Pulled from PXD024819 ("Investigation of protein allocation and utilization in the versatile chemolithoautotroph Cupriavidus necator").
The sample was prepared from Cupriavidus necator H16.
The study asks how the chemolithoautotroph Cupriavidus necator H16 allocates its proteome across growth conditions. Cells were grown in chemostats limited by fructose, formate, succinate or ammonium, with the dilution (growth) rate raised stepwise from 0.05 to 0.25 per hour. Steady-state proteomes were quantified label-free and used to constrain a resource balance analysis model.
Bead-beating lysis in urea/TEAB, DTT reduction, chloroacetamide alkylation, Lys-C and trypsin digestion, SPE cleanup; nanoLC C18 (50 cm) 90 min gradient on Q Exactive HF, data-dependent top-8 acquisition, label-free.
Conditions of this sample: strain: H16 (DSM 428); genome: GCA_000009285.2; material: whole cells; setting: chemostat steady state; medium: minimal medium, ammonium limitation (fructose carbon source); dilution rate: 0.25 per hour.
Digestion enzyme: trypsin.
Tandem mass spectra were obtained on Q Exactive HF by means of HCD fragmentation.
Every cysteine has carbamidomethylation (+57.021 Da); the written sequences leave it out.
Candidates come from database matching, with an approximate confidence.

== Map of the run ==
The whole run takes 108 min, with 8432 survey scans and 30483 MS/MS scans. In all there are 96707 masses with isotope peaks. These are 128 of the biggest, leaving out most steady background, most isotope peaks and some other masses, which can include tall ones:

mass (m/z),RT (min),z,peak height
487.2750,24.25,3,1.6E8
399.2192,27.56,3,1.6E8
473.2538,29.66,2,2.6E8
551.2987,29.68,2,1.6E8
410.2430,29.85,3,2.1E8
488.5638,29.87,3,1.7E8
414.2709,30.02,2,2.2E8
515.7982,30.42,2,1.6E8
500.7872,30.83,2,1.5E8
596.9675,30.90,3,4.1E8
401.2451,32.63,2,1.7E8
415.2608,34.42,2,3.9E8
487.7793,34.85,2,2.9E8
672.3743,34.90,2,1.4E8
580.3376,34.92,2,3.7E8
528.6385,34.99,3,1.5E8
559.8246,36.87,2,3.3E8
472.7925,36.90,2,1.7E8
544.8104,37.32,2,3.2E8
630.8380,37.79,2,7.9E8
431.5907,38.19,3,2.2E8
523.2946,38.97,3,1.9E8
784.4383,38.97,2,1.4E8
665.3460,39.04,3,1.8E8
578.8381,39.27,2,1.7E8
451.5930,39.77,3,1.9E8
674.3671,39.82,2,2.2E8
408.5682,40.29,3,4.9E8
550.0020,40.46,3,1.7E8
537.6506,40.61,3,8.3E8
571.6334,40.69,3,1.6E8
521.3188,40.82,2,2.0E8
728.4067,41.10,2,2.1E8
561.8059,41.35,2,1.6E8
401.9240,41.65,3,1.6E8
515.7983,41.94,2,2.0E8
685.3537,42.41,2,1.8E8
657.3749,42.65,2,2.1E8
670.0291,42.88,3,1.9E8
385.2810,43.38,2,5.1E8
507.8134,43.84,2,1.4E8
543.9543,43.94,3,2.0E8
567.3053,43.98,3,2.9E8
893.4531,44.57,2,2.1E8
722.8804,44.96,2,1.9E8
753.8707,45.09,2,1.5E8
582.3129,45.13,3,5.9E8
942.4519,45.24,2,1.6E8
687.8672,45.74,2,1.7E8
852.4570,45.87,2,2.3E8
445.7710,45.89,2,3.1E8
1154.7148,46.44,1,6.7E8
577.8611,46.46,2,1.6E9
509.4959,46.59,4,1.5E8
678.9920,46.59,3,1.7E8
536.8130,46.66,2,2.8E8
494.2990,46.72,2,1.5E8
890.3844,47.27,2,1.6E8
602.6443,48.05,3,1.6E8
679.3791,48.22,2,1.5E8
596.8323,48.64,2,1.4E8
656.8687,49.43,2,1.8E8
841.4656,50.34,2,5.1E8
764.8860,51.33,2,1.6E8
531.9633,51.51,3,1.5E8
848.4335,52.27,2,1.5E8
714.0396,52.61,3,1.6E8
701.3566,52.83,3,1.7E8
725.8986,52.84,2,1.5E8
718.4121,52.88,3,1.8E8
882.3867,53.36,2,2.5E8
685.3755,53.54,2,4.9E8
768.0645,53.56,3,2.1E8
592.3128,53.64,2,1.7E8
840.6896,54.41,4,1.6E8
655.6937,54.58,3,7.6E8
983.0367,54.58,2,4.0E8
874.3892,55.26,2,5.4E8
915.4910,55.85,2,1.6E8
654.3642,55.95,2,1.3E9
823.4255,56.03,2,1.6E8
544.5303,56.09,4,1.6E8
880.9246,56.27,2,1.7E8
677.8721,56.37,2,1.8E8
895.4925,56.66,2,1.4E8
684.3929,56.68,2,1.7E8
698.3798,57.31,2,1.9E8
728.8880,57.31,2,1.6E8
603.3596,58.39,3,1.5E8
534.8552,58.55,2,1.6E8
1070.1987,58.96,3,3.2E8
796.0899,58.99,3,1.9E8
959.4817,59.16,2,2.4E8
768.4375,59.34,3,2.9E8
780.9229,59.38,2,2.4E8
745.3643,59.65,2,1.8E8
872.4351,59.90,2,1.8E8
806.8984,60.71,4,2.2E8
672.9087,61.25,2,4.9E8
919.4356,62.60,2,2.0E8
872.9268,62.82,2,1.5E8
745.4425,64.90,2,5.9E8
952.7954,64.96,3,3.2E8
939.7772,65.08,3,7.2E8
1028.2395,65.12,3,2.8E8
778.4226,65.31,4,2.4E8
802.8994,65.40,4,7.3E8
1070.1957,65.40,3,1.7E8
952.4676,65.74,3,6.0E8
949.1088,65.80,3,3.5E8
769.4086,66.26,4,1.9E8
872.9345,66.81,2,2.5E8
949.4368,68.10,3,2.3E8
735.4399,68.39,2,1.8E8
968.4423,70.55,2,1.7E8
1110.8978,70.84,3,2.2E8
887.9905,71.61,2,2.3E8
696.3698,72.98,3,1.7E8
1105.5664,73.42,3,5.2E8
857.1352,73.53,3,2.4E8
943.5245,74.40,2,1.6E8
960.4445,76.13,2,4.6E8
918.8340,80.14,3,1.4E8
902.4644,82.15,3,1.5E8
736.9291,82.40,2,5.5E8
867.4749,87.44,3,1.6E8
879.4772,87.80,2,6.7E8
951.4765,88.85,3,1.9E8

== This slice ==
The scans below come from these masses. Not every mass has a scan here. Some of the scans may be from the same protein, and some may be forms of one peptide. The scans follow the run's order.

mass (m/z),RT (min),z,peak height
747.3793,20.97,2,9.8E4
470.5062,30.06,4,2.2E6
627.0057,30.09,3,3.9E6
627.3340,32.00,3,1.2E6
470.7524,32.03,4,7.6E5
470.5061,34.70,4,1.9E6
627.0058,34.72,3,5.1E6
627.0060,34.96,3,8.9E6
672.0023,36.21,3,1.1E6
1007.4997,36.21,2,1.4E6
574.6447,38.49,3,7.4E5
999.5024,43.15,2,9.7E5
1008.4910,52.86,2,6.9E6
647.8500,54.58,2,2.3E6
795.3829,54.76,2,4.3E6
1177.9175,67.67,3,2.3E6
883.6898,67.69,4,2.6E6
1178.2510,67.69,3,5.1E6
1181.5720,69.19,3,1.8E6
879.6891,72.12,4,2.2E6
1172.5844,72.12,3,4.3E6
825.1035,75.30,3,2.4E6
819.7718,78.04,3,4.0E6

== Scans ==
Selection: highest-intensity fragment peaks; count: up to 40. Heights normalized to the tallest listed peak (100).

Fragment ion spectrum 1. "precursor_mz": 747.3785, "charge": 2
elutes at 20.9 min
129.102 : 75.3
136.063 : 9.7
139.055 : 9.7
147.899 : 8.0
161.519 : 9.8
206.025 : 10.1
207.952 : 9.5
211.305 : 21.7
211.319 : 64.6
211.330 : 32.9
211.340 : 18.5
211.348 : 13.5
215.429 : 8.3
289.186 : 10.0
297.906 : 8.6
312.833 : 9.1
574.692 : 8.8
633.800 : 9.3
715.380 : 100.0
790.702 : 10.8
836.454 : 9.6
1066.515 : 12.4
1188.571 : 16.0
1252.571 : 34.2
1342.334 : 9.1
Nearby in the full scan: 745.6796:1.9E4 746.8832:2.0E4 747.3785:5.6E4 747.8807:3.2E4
Explained peaks: y3+ +AAK = 289.186, y10+ = 1066.515, y12+ +GE = 1252.571, y1-H2O+ = 129.102, y12-CH4SO+ = 1188.571, p-CH4SO++ = 715.380
Matches:
* KIGEEATETVM(+15.99)AAK, probability 0.60
* none of these, probability 0.40

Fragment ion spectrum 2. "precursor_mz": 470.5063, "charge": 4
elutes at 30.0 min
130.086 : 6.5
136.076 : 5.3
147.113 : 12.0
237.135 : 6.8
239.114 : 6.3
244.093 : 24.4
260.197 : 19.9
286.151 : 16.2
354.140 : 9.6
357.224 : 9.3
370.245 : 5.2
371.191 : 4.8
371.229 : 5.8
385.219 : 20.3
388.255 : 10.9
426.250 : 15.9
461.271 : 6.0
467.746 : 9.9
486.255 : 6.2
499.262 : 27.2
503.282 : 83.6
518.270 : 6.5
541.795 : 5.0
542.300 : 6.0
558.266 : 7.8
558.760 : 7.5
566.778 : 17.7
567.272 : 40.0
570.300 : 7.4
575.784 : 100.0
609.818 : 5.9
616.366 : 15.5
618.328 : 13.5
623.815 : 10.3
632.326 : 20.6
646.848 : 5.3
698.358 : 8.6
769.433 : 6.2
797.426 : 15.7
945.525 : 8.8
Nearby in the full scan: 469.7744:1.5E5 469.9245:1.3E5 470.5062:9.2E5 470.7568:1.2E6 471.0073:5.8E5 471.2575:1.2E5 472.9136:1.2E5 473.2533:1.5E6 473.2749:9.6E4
Explained peaks: y1+ +K = 147.113, y2+ +L = 260.197, y3+ +Q = 388.255, y4+ +N(+0.98) = 503.282, y5+ +L = 616.366, y8+ +TDL = 945.525, y9++ +H = 541.795, b2+ +RE = 286.151, b3+ +V = 385.219, b4+ +N = 499.262, b5+ +A = 570.300, b6+ +Q = 698.358, b7+ +V = 797.426, b8++ +H = 467.746, b9++ +T = 518.270, b10++ +D = 575.784, b11++ +L = 632.326, y1-NH3+ = 130.086, y3-H2O+ = 370.245, y3-NH3+ = 371.229, y4-NH3+ = 486.255, y11-NH3++ = 646.848, b10-H2O++ = 566.778, b10-NH3++ = 567.272, b11-NH3++ = 623.815, a3+ = 357.224, a7+ = 769.433, internal VH = 237.135, internal HT = 239.114, internal N(+0.98)Q = 244.093, internal HTD = 354.140, y9++ isotope = 542.300
Matches:
* REVNAQVHTDLLN(+0.98)QLK, probability 0.99

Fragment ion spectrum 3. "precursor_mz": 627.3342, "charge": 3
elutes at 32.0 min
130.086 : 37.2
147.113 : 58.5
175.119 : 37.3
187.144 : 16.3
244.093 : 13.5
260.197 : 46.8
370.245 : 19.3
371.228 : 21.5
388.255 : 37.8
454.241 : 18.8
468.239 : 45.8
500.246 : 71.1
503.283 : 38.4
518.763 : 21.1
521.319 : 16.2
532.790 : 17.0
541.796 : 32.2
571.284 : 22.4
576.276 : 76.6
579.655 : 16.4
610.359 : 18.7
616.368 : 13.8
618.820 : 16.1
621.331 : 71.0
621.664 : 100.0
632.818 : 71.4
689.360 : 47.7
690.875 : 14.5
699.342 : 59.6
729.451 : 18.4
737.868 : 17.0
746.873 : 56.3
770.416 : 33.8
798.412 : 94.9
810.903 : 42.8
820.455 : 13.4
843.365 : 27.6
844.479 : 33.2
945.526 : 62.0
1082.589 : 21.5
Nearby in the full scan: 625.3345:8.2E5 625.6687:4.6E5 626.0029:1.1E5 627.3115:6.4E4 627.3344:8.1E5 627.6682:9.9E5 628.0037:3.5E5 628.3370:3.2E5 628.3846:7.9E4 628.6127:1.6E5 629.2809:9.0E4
Relative to scan 2, this peptide measures about 0.98 Da heavier. Recurring here: that scan's y1+, y2+, y3+, y4+, y5+, y8+ and y9++. Shifted by that mass, divided by the ion's charge: scan 2's b4+ to 500.246, b5+ to 571.284, b6+ to 699.342, b7+ to 798.412, b8++ to 468.239.
Explained peaks: y1+ +K = 147.113, y2+ +L = 260.197, y3+ +Q = 388.255, y4+ +N(+0.98) = 503.283, y5+ +L = 616.368, y6+ +L = 729.451, y7+ +D = 844.479, y8+ +T = 945.526, y9+ +H = 1082.589, y9++ = 541.796, y12++ +AQV = 690.875, b4+ = 500.246, b5+ +A = 571.284, b6+ +Q = 699.342, b7+ +V = 798.412, b8++ +H = 468.239, b9++ +T = 518.763, b10++ +D = 576.276, b11++ +L = 632.818, b12++ +L = 689.360, b13++ +N(+0.98) = 746.873, b14++ +Q = 810.903, y1-NH3+ = 130.086, y3-H2O+ = 370.245, y3-NH3+ = 371.228, y9-H2O++ = 532.790, b13-H2O++ = 737.868, a7+ = 770.416, p-H2O+++ = 621.331, p-NH3+++ = 621.664, internal N(+0.98)Q = 244.093
Matches:
* REVN(+0.98)AQVHTDLLN(+0.98)QLK, probability 0.98

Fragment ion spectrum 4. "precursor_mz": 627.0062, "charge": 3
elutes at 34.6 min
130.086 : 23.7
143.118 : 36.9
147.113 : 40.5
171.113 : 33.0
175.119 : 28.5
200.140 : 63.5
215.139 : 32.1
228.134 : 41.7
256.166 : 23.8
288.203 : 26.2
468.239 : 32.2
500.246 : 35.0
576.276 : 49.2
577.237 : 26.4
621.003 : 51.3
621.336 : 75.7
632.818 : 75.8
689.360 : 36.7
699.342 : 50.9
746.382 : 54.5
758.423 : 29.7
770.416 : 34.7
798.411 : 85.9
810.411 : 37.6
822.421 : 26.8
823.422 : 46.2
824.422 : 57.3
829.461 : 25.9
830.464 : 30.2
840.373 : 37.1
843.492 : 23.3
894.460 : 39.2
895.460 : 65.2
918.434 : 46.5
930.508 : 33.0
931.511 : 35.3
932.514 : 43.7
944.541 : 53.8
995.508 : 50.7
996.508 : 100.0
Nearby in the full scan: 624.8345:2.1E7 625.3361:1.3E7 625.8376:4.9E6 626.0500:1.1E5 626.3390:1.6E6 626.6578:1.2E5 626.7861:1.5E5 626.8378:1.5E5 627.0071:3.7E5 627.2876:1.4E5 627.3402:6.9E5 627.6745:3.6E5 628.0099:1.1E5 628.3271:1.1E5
Compared with scan 3, the neutral mass is about 0.98 Da lighter. Shared peaks include scan 3's b4+, b6+, b7+, b8++, b10++, b11++, b12++ and y1+. Moved by the same mass, divided by the ion's charge: scan 3's b13++ to 746.382, b14++ to 810.411, y7+ to 843.492, y8+ to 944.541.
Explained peaks: y1+ +K = 147.113, y7+ = 843.492, y8+ +T = 944.541, b4+ = 500.246, b6+ +AQ = 699.342, b7+ +V = 798.411, b8++ +H = 468.239, b10++ +TD = 576.276, b11++ +L = 632.818, b12++ +L = 689.360, b13++ +N = 746.382, b14++ +Q = 810.411, y1-NH3+ = 130.086, a7+ = 770.416, p-H2O+++ = 621.003, p-NH3+++ = 621.336, internal QV-CO = 200.140, internal QV = 228.134
Matches:
* REVN(+0.98)AQVHTDLLNQLK, probability 0.98

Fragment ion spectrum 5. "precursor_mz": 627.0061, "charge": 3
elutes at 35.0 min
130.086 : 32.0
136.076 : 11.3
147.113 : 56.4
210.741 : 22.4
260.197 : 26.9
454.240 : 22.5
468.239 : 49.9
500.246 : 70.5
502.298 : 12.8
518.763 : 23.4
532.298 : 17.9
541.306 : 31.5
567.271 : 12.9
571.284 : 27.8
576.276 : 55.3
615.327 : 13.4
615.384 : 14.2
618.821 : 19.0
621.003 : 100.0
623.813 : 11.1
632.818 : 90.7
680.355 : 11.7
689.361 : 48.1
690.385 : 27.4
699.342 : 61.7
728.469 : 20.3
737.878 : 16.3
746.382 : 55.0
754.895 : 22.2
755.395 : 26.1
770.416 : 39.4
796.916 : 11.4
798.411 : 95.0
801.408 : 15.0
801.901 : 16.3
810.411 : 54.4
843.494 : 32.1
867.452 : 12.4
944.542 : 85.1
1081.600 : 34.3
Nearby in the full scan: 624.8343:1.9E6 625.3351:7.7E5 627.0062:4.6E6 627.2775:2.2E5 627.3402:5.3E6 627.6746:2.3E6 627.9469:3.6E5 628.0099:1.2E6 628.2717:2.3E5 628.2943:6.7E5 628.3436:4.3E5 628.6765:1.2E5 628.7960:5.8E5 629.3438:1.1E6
Same precursor as scan 4 and at about the same time. The peaks in common include scan 4's b10++, b11++, b12++, b13++, b14++, y1+, y7+ and y8+.
Explained peaks: y1+ +K = 147.113, y2+ +L = 260.197, y4+ +NQ = 502.298, y5+ +L = 615.384, y6+ +L = 728.469, y7+ +D = 843.494, y8+ +T = 944.542, y9+ +H = 1081.600, y9++ = 541.306, y12++ +AQV = 690.385, b4+ = 500.246, b5+ +A = 571.284, b6+ +Q = 699.342, b7+ +V = 798.411, b8++ +H = 468.239, b9++ +T = 518.763, b10++ +D = 576.276, b11++ +L = 632.818, b12++ +L = 689.361, b13++ +N = 746.382, b14++ +Q = 810.411, y1-NH3+ = 130.086, y9-H2O++ = 532.298, b10-H2O++ = 567.271, b11-H2O++ = 623.813, b12-H2O++ = 680.355, b14-H2O++ = 801.408, b14-NH3++ = 801.901, a7+ = 770.416, p-H2O+++ = 621.003
Matches:
* REVN(+0.98)AQVHTDLLNQLK, probability 0.98

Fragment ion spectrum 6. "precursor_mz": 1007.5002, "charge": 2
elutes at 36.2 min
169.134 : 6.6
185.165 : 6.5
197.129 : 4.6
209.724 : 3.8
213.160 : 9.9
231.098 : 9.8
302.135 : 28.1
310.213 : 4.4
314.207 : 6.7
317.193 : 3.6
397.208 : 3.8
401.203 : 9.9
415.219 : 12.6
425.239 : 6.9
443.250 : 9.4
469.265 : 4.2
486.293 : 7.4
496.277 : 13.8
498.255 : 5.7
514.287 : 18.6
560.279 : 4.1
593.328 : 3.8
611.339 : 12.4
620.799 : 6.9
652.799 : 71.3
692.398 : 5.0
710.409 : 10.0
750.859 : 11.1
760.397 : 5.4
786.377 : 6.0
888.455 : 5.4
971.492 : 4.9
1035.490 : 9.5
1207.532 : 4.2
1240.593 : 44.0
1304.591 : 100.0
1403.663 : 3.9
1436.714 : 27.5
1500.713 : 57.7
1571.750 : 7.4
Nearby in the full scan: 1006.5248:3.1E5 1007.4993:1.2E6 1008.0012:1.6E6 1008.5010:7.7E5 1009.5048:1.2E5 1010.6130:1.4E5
Explained peaks: y3+ +AAR = 317.193, y5+ +NE = 560.279, y7+ +SI = 760.397, y9+ +GA = 888.455, y10+ +M(+15.99) = 1035.490, y12+ +GD = 1207.532, y13+ +P = 1304.591, y13++ = 652.799, y14+ +V = 1403.663, y15+ +P = 1500.713, y15++ = 750.859, y16+ +A = 1571.750, y16++ = 786.377, b2+ +LV = 213.160, b3+ +T = 314.207, b4+ +E = 443.250, b5+ +A = 514.287, b6+ +P = 611.339, b7+ +V = 710.409, y10-CH4SO+ = 971.492, y13-CH4SO+ = 1240.593, y13-CH4SO++ = 620.799, b4-H2O+ = 425.239, b5-H2O+ = 496.277, b6-H2O+ = 593.328, b7-H2O+ = 692.398, b15-H2O+ = 1436.714, a2+ = 185.165, a5+ = 486.293, internal PV-CO = 169.134, internal PV = 197.129, internal TE = 231.098, internal TEA = 302.135, internal EAPV = 397.208, internal VTEA = 401.203
Matches:
* LVTEAPVPGDM(+15.99)GASINEAAR, probability 0.99

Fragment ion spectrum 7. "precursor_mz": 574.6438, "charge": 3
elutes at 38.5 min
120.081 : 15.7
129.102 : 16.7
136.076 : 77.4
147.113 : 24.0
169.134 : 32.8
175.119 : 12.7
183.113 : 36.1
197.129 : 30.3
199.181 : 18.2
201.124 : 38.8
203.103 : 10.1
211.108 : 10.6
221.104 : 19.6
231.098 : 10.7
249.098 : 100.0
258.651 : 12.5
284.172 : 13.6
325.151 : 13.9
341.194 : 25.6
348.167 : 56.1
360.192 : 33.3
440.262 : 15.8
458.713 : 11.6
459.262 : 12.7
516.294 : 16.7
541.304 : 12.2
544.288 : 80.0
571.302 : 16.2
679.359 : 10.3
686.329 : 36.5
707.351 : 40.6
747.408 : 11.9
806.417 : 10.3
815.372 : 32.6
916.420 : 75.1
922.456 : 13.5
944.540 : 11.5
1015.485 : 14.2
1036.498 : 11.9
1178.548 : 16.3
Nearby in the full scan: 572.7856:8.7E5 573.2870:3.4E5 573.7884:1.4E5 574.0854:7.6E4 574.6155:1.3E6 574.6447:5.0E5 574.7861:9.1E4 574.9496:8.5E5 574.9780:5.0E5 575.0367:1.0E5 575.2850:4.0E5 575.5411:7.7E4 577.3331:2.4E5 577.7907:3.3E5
Compared with scan 5, the neutral mass is about 157.09 Da lighter. Recurring here: that scan's y1+, y8+ and y9++.
Explained peaks: y1+ +K = 147.113, y8+ = 944.540, y9++ +H = 541.304, y13++ = 747.408, y1-H2O+ = 129.102, b2-H2O+ = 211.108, b3-H2O+ = 325.151, a2+ = 201.124
Matches:
* EVNAQVHTDLLNQLK, probability 0.90

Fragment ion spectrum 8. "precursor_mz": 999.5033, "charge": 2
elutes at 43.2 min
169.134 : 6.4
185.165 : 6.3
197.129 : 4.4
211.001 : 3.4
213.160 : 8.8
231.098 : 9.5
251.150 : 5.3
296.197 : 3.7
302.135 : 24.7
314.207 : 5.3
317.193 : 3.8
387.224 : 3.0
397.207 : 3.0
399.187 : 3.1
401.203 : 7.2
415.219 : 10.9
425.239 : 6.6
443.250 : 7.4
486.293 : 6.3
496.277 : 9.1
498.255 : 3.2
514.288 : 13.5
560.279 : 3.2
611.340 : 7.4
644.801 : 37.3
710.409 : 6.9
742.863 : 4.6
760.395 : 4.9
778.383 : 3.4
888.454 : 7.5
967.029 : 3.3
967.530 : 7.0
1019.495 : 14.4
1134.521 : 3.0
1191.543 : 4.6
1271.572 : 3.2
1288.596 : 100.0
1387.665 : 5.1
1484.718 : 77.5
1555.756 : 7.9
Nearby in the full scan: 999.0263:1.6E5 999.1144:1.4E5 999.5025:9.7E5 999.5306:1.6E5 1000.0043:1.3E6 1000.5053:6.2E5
Against scan 6, the neutral mass is about 15.99 Da lighter. Recurring here: scan 6's b4+, b5+, b6+, b7+, y3+, y5+, y7+ and y9+. Moved by the same mass, divided by the ion's charge: that scan's y10+ to 1019.495, y12+ to 1191.543, y13+ to 1288.596, y13++ to 644.801, y14+ to 1387.665.
Explained peaks: y3+ +AAR = 317.193, y5+ +NE = 560.279, y7+ +SI = 760.395, y9+ +GA = 888.454, y10+ +M = 1019.495, y11+ +D = 1134.521, y12+ +G = 1191.543, y13+ +P = 1288.596, y13++ = 644.801, y14+ +V = 1387.665, y15+ +P = 1484.718, y15++ = 742.863, y16+ +A = 1555.756, y16++ = 778.383, b2+ +LV = 213.160, b3+ +T = 314.207, b4+ +E = 443.250, b5+ +A = 514.288, b6+ +P = 611.340, b7+ +V = 710.409, y13-NH3+ = 1271.572, b3-H2O+ = 296.197, b4-H2O+ = 425.239, b5-H2O+ = 496.277, a2+ = 185.165, a5+ = 486.293, internal PV-CO = 169.134, internal PV = 197.129, internal TE = 231.098, internal TEA = 302.135, internal EAPV = 397.207, internal TEAP = 399.187, internal VTEA = 401.203
Matches:
* LVTEAPVPGDMGASINEAAR, probability 0.99

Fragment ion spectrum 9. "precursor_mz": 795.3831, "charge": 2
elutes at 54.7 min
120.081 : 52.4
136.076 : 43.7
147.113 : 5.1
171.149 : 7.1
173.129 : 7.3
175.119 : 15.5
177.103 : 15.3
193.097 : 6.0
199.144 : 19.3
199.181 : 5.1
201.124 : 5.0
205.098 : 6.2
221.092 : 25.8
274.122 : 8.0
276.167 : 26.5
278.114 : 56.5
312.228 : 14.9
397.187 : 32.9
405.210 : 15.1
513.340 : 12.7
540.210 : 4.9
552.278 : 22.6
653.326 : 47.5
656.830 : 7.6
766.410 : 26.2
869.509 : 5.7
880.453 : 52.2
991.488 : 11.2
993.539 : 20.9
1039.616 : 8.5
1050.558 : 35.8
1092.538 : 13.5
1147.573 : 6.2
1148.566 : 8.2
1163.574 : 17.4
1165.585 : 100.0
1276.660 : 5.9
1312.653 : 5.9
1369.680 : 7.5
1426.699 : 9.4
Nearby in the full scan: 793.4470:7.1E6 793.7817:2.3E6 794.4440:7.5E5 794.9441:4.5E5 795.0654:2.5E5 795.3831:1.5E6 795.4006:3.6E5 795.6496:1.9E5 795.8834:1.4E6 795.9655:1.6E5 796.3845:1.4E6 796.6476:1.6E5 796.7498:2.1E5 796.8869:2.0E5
Explained peaks: y1+ +R = 175.119, y2+ +T = 276.167, y3+ +E = 405.210, y4+ +F = 552.278, y5+ +T = 653.326, y6+ +L = 766.410, y7+ +N = 880.453, y8+ +L = 993.539, y9+ +G = 1050.558, y10+ +N(+0.98) = 1165.585, y11+ +F = 1312.653, y11++ = 656.830, y12+ +G = 1369.680, y13+ +G = 1426.699, b2+ +YG = 221.092, b3+ +G = 278.114, b5+ +FN(+0.98) = 540.210, y10-H2O+ = 1147.573, y10-NH3+ = 1148.566, a2+ = 193.097, internal GF-CO = 177.103, internal GF = 205.098, imm. F = 120.081, imm. Y = 136.076
Matches:
* YGGFN(+0.98)GLNLTFETR, probability 0.99

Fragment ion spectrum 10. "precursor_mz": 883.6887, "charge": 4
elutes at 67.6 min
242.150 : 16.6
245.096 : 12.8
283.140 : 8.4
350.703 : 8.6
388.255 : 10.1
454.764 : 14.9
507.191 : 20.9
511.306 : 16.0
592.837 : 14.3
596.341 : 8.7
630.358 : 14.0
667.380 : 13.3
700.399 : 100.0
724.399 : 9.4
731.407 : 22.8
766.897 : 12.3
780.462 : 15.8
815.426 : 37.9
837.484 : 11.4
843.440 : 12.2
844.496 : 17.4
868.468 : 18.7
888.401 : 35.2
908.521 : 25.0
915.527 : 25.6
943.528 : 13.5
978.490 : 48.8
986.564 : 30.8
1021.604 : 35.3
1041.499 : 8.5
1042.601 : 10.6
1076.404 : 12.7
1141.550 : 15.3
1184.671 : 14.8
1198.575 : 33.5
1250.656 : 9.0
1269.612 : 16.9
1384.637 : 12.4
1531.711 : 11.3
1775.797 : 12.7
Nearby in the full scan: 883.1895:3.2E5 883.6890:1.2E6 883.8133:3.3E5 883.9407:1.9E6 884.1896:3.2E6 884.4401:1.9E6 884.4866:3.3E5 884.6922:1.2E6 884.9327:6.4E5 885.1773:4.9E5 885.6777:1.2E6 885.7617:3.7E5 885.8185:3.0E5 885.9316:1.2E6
Explained peaks: y3+ +LQK = 388.255, y6+ +PSQ = 700.399, y6++ = 350.703, y7+ +D = 815.426, y8+ +Y = 978.490, y9+ +Y = 1141.550, y10+ +G = 1198.575, y11+ +A = 1269.612, y12+ +D = 1384.637, y13+ +F = 1531.711, y15+ +PM(+15.99) = 1775.797, y15++ = 888.401, b3+ +VAA = 242.150, b9+ = 724.399, b10+ +L = 837.484, b11+ +A = 908.521, b12+ +L = 1021.604, b13+ +Y = 1184.671, internal PM(+15.99) = 245.096, internal APGG = 283.140, internal PM(+15.99)FD = 507.191
Matches:
* VAAPGGATVLALYVVDTGTPM(+15.99)FDAGYYDPSQLQK, probability 0.90

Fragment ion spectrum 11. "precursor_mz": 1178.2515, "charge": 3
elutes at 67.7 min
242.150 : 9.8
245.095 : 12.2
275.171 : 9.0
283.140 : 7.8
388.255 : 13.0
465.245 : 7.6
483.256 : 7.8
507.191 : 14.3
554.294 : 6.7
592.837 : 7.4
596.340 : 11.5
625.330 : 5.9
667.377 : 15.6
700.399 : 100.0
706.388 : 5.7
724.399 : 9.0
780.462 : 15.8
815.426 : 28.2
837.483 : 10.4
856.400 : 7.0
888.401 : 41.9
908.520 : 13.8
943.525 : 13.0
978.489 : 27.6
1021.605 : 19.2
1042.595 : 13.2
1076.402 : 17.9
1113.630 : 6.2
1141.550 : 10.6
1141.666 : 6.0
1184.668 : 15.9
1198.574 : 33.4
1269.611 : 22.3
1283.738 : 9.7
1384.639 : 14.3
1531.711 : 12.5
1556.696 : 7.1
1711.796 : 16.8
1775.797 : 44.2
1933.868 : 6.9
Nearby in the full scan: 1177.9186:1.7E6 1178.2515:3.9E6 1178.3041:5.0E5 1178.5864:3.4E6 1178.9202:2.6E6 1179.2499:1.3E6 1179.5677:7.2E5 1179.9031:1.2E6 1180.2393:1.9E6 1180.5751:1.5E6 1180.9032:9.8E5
Explained peaks: y2+ +QK = 275.171, y3+ +L = 388.255, y6+ +PSQ = 700.399, y7+ +D = 815.426, y8+ +Y = 978.489, y9+ +Y = 1141.550, y10+ +G = 1198.574, y11+ +A = 1269.611, y12+ +D = 1384.639, y13+ +F = 1531.711, y15+ +PM(+15.99) = 1775.797, y15++ = 888.401, y17+ +GT = 1933.868, b3+ +VAA = 242.150, b8+ = 625.330, b9+ +V = 724.399, b10+ +L = 837.483, b11+ +A = 908.520, b12+ +L = 1021.605, b13+ +Y = 1184.668, b14+ +V = 1283.738, y15-CH4SO+ = 1711.796, y15-CH4SO++ = 856.400, b9-H2O+ = 706.388, internal PM(+15.99) = 245.095, internal APGG = 283.140, internal PGGATV = 483.256, internal PM(+15.99)FD = 507.191, internal PSQLQ = 554.294
Matches:
* VAAPGGATVLALYVVDTGTPM(+15.99)FDAGYYDPSQLQK at M+1, probability 0.98

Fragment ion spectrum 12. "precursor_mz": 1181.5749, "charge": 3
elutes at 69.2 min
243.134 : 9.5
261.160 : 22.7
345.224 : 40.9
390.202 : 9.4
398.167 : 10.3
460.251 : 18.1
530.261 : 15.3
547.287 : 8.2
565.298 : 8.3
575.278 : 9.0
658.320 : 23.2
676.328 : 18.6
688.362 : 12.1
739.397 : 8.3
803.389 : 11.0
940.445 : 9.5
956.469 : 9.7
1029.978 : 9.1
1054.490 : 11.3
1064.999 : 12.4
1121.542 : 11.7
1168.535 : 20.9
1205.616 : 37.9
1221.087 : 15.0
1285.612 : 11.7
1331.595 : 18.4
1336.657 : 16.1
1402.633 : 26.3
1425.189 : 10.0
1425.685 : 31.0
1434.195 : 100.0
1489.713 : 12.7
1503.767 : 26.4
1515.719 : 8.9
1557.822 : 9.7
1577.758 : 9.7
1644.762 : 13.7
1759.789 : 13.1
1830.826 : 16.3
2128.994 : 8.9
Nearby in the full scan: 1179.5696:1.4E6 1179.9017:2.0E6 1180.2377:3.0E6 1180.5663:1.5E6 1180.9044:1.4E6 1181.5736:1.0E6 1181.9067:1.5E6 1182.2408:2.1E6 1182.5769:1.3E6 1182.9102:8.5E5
Explained peaks: y3+ +GLR = 345.224, y4+ +D = 460.251, y5+ +D = 575.278, y6+ +I = 688.362, y7+ +D = 803.389, y8+ +H = 940.445, y9+ +N = 1054.490, y10+ +N = 1168.535, y11+ +Y = 1331.595, y12+ +A = 1402.633, y13+ +I = 1515.719, y14+ +E = 1644.762, y15+ +D = 1759.789, y16+ +A = 1830.826, y19+ +ANL = 2128.994, y19++ = 1064.999, y20++ +L = 1121.542, y22++ +AQ = 1221.087, y23++ +E = 1285.612, y26++ +PSL = 1434.195, b2+ +FL = 261.160, b3+ +E = 390.202, b6+ +GTQ = 676.328, y26-H2O++ = 1425.189, y26-NH3++ = 1425.685, y27-NH3++ = 1489.713, b5-H2O+ = 530.261, b6-H2O+ = 658.320, b9-NH3+ = 956.469, internal LE = 243.134
Matches:
* FLEGTQPSLEAQLANLADEIAYNNHDIDDGLR, probability 0.99

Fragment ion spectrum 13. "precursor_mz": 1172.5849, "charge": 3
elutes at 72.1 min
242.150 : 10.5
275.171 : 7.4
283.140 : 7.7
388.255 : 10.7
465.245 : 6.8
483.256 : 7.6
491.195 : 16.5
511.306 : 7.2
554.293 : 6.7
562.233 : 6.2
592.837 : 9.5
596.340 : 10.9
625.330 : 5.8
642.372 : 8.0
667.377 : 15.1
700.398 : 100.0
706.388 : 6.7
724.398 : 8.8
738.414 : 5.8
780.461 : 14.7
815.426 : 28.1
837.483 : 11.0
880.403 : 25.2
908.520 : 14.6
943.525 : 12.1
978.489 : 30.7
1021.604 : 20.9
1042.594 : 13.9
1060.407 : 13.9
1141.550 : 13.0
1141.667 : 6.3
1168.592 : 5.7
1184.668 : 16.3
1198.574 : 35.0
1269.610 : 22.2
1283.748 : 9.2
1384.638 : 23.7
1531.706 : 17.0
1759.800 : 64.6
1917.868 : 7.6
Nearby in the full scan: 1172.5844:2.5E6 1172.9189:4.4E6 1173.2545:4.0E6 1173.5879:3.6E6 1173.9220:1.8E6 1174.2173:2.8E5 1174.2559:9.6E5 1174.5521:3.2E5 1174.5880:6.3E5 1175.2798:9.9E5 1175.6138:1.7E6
Relative to scan 10, this peptide measures about 15.99 Da lighter. The peaks in common include that scan's y6+, y7+, y8+, y9+, y10+, y11+, y12+ and y13+. Shifted by that mass, divided by the ion's charge: that scan's y15+ to 1759.800, y15++ to 880.403.
Explained peaks: y2+ +QK = 275.171, y3+ +L = 388.255, y6+ +PSQ = 700.398, y7+ +D = 815.426, y8+ +Y = 978.489, y9+ +Y = 1141.550, y10+ +G = 1198.574, y11+ +A = 1269.610, y12+ +D = 1384.638, y13+ +F = 1531.706, y15+ +PM = 1759.800, y15++ = 880.403, y17+ +GT = 1917.868, b3+ +VAA = 242.150, b8+ = 625.330, b9+ +V = 724.398, b10+ +L = 837.483, b11+ +A = 908.520, b12+ +L = 1021.604, b13+ +Y = 1184.668, b9-H2O+ = 706.388, internal APGG = 283.140, internal PGGATV = 483.256, internal PMFD = 491.195, internal PSQLQ = 554.293, internal PMFDA = 562.233
Matches:
* VAAPGGATVLALYVVDTGTPMFDAGYYDPSQLQK, probability 0.99

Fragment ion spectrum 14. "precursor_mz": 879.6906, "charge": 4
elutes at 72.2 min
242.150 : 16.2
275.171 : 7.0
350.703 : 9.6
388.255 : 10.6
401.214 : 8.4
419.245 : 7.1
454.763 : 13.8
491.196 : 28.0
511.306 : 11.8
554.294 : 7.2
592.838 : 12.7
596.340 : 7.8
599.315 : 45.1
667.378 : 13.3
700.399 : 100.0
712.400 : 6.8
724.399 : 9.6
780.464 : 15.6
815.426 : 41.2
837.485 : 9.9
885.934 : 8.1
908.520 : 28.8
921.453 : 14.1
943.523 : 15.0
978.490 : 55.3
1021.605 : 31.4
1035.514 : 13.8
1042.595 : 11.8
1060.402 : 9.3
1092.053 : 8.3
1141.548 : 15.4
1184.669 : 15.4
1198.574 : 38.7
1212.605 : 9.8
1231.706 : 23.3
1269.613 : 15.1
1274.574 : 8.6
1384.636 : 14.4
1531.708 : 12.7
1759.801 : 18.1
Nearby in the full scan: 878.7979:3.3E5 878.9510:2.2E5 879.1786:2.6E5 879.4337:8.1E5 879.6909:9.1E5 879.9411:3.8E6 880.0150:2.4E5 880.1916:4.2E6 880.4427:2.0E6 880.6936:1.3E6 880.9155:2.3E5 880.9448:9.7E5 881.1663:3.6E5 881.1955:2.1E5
The same neutral mass as scan 13, in a different charge state and at about the same time. The peaks in common include scan 13's y7+, y8+, y9+, y10+, y11+, y12+, y13+ and y15+.
Explained peaks: y2+ +QK = 275.171, y3+ +L = 388.255, y6+ +PSQ = 700.399, y6++ = 350.703, y7+ +D = 815.426, y8+ +Y = 978.490, y9+ +Y = 1141.548, y10+ +G = 1198.574, y11+ +A = 1269.613, y12+ +D = 1384.636, y13+ +F = 1531.708, y15+ +PM = 1759.801, b3+ +VAA = 242.150, b9+ = 724.399, b10+ +L = 837.485, b11+ +A = 908.520, b12+ +L = 1021.605, b13+ +Y = 1184.669, internal PMFD = 491.196, internal PSQLQ = 554.294
Matches:
* VAAPGGATVLALYVVDTGTPMFDAGYYDPSQLQK, probability 0.99

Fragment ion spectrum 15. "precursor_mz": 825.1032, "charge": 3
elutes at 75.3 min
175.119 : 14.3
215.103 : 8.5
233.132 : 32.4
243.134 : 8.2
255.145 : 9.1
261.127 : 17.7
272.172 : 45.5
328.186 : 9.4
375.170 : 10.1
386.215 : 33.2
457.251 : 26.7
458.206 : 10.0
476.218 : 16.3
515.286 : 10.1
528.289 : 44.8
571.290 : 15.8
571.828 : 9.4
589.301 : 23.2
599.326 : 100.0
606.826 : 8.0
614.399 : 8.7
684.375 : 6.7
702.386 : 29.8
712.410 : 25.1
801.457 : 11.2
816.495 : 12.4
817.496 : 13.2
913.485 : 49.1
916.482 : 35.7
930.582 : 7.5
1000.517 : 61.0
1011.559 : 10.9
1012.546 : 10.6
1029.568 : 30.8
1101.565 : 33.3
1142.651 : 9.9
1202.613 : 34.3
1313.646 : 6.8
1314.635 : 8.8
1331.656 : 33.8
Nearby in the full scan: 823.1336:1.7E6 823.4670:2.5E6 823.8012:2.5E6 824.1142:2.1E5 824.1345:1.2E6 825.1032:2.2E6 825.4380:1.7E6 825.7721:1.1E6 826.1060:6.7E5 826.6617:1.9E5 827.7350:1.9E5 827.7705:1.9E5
Explained peaks: y1+ +R = 175.119, y2+ +P = 272.172, y3+ +N = 386.215, y4+ +A = 457.251, y5+ +A = 528.289, y6+ +A = 599.326, y7+ +I = 712.410, y9+ +SN = 913.485, y10+ +S = 1000.517, y11+ +T = 1101.565, y12+ +T = 1202.613, y13+ +E = 1331.656, b2+ +M(+15.99)I = 261.127, b3+ +N = 375.170, b4+ +T = 476.218, b5+ +L = 589.301, b6+ +I = 702.386, b7+ +V = 801.457, b8+ +D = 916.482, b9+ +L = 1029.568, b10+ +I = 1142.651, y2-NH3+ = 255.145, y13-H2O+ = 1313.646, y13-NH3+ = 1314.635, b4-H2O+ = 458.206, b5-H2O+ = 571.290, b6-H2O+ = 684.375, b9-H2O+ = 1011.559, b9-NH3+ = 1012.546, a2+ = 233.132, internal VD = 215.103, internal IE = 243.134, internal IVD = 328.186
Matches:
* M(+15.99)INTLIVDLIETTSSNIAAANPR, probability 0.99

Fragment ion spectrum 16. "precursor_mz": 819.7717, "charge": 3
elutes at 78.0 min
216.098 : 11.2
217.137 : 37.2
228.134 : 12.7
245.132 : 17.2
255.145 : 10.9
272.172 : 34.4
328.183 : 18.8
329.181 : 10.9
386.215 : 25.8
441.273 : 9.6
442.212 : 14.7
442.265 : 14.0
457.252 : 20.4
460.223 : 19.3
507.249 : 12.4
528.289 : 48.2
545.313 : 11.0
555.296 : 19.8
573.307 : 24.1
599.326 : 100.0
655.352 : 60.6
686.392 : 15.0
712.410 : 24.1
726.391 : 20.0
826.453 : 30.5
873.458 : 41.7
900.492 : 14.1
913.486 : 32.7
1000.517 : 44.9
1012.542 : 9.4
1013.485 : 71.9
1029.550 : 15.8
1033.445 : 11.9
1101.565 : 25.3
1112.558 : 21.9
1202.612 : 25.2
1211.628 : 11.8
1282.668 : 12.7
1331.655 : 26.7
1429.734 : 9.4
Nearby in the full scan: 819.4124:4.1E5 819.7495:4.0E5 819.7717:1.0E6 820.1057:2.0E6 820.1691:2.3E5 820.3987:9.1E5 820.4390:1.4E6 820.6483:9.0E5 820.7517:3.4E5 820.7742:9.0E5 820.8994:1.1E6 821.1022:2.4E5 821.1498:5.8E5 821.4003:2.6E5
Compared with scan 15, the neutral mass is about 15.99 Da lighter. The peaks in common include scan 15's y5+, y6+, y7+, y9+, y10+, y11+, y12+ and y13+. Moved by the same mass: scan 15's b2+ to 245.132, b4+ to 460.223, b5+ to 573.307, b6+ to 686.392, b8+ to 900.492.
Explained peaks: y2+ +PR = 272.172, y3+ +N = 386.215, y4+ +A = 457.252, y5+ +A = 528.289, y6+ +A = 599.326, y7+ +I = 712.410, y8+ +N = 826.453, y9+ +S = 913.486, y10+ +S = 1000.517, y11+ +T = 1101.565, y12+ +T = 1202.612, y13+ +E = 1331.655, b2+ +MI = 245.132, b4+ +NT = 460.223, b5+ +L = 573.307, b6+ +I = 686.392, b8+ +VD = 900.492, y2-NH3+ = 255.145, b4-H2O+ = 442.212, b5-H2O+ = 555.296, a2+ = 217.137, a5+ = 545.313, internal NT = 216.098, internal IN = 228.134, internal INT = 329.181, internal LIVD = 441.273, internal INTL = 442.265
Matches:
* MINTLIVDLIETTSSNIAAANPR, probability 0.99

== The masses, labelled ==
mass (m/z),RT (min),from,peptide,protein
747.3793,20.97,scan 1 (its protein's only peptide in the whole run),KIGEEATETVM(+15.99)AAK (uncertain),"hisE, if the peptide is right (rests on one peptide)"
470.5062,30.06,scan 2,REVNAQVHTDLLN(+0.98)QLK,atpF
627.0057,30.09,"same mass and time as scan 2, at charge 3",REVNAQVHTDLLN(+0.98)QLK,atpF
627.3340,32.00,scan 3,REVN(+0.98)AQVHTDLLN(+0.98)QLK,atpF
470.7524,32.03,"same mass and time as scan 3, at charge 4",REVN(+0.98)AQVHTDLLN(+0.98)QLK,atpF
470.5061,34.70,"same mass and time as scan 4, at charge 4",REVN(+0.98)AQVHTDLLNQLK,atpF
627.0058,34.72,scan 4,REVN(+0.98)AQVHTDLLNQLK,atpF
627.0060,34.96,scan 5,REVN(+0.98)AQVHTDLLNQLK,atpF
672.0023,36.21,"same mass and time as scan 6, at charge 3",LVTEAPVPGDM(+15.99)GASINEAAR,Universal stress protein (Q0K5Z3)
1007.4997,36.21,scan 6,LVTEAPVPGDM(+15.99)GASINEAAR,Universal stress protein (Q0K5Z3)
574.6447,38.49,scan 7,EVNAQVHTDLLNQLK,atpF
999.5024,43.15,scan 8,LVTEAPVPGDMGASINEAAR,Universal stress protein (Q0K5Z3)
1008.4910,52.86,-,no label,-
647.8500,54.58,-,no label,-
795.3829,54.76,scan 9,YGGFN(+0.98)GLNLTFETR,dgt
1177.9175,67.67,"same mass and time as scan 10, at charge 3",VAAPGGATVLALYVVDTGTPM(+15.99)FDAGYYDPSQLQK,Universal stress protein (Q0K5Z3)
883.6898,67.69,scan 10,VAAPGGATVLALYVVDTGTPM(+15.99)FDAGYYDPSQLQK,Universal stress protein (Q0K5Z3)
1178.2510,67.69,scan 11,VAAPGGATVLALYVVDTGTPM(+15.99)FDAGYYDPSQLQK at M+1,Universal stress protein (Q0K5Z3)
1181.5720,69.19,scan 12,FLEGTQPSLEAQLANLADEIAYNNHDIDDGLR,dgt
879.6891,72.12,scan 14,VAAPGGATVLALYVVDTGTPMFDAGYYDPSQLQK,Universal stress protein (Q0K5Z3)
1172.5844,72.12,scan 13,VAAPGGATVLALYVVDTGTPMFDAGYYDPSQLQK,Universal stress protein (Q0K5Z3)
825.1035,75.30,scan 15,M(+15.99)INTLIVDLIETTSSNIAAANPR,dgt
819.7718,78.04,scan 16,MINTLIVDLIETTSSNIAAANPR,dgt

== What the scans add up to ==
- Scans 2, 3, 4, 5 and 7: 2 peptides of ATP synthase subunit b (atpF, Q0K5M3). These scans cover residues 138-153 of its 156 residues.
- Scans 6, 8, 10, 11, 13 and 14: 2 peptides of Universal stress protein (H16_A3519, Q0K5Z3). These scans cover residues 29-62 and 90-109 of its 156 residues.
- Scans 9, 12, 15 and 16: 3 peptides of Deoxyguanosinetriphosphate triphosphohydrolase-like protein (dgt, Q0K670). These scans cover residues 142-155, 177-208 and 250-272 of its 378 residues.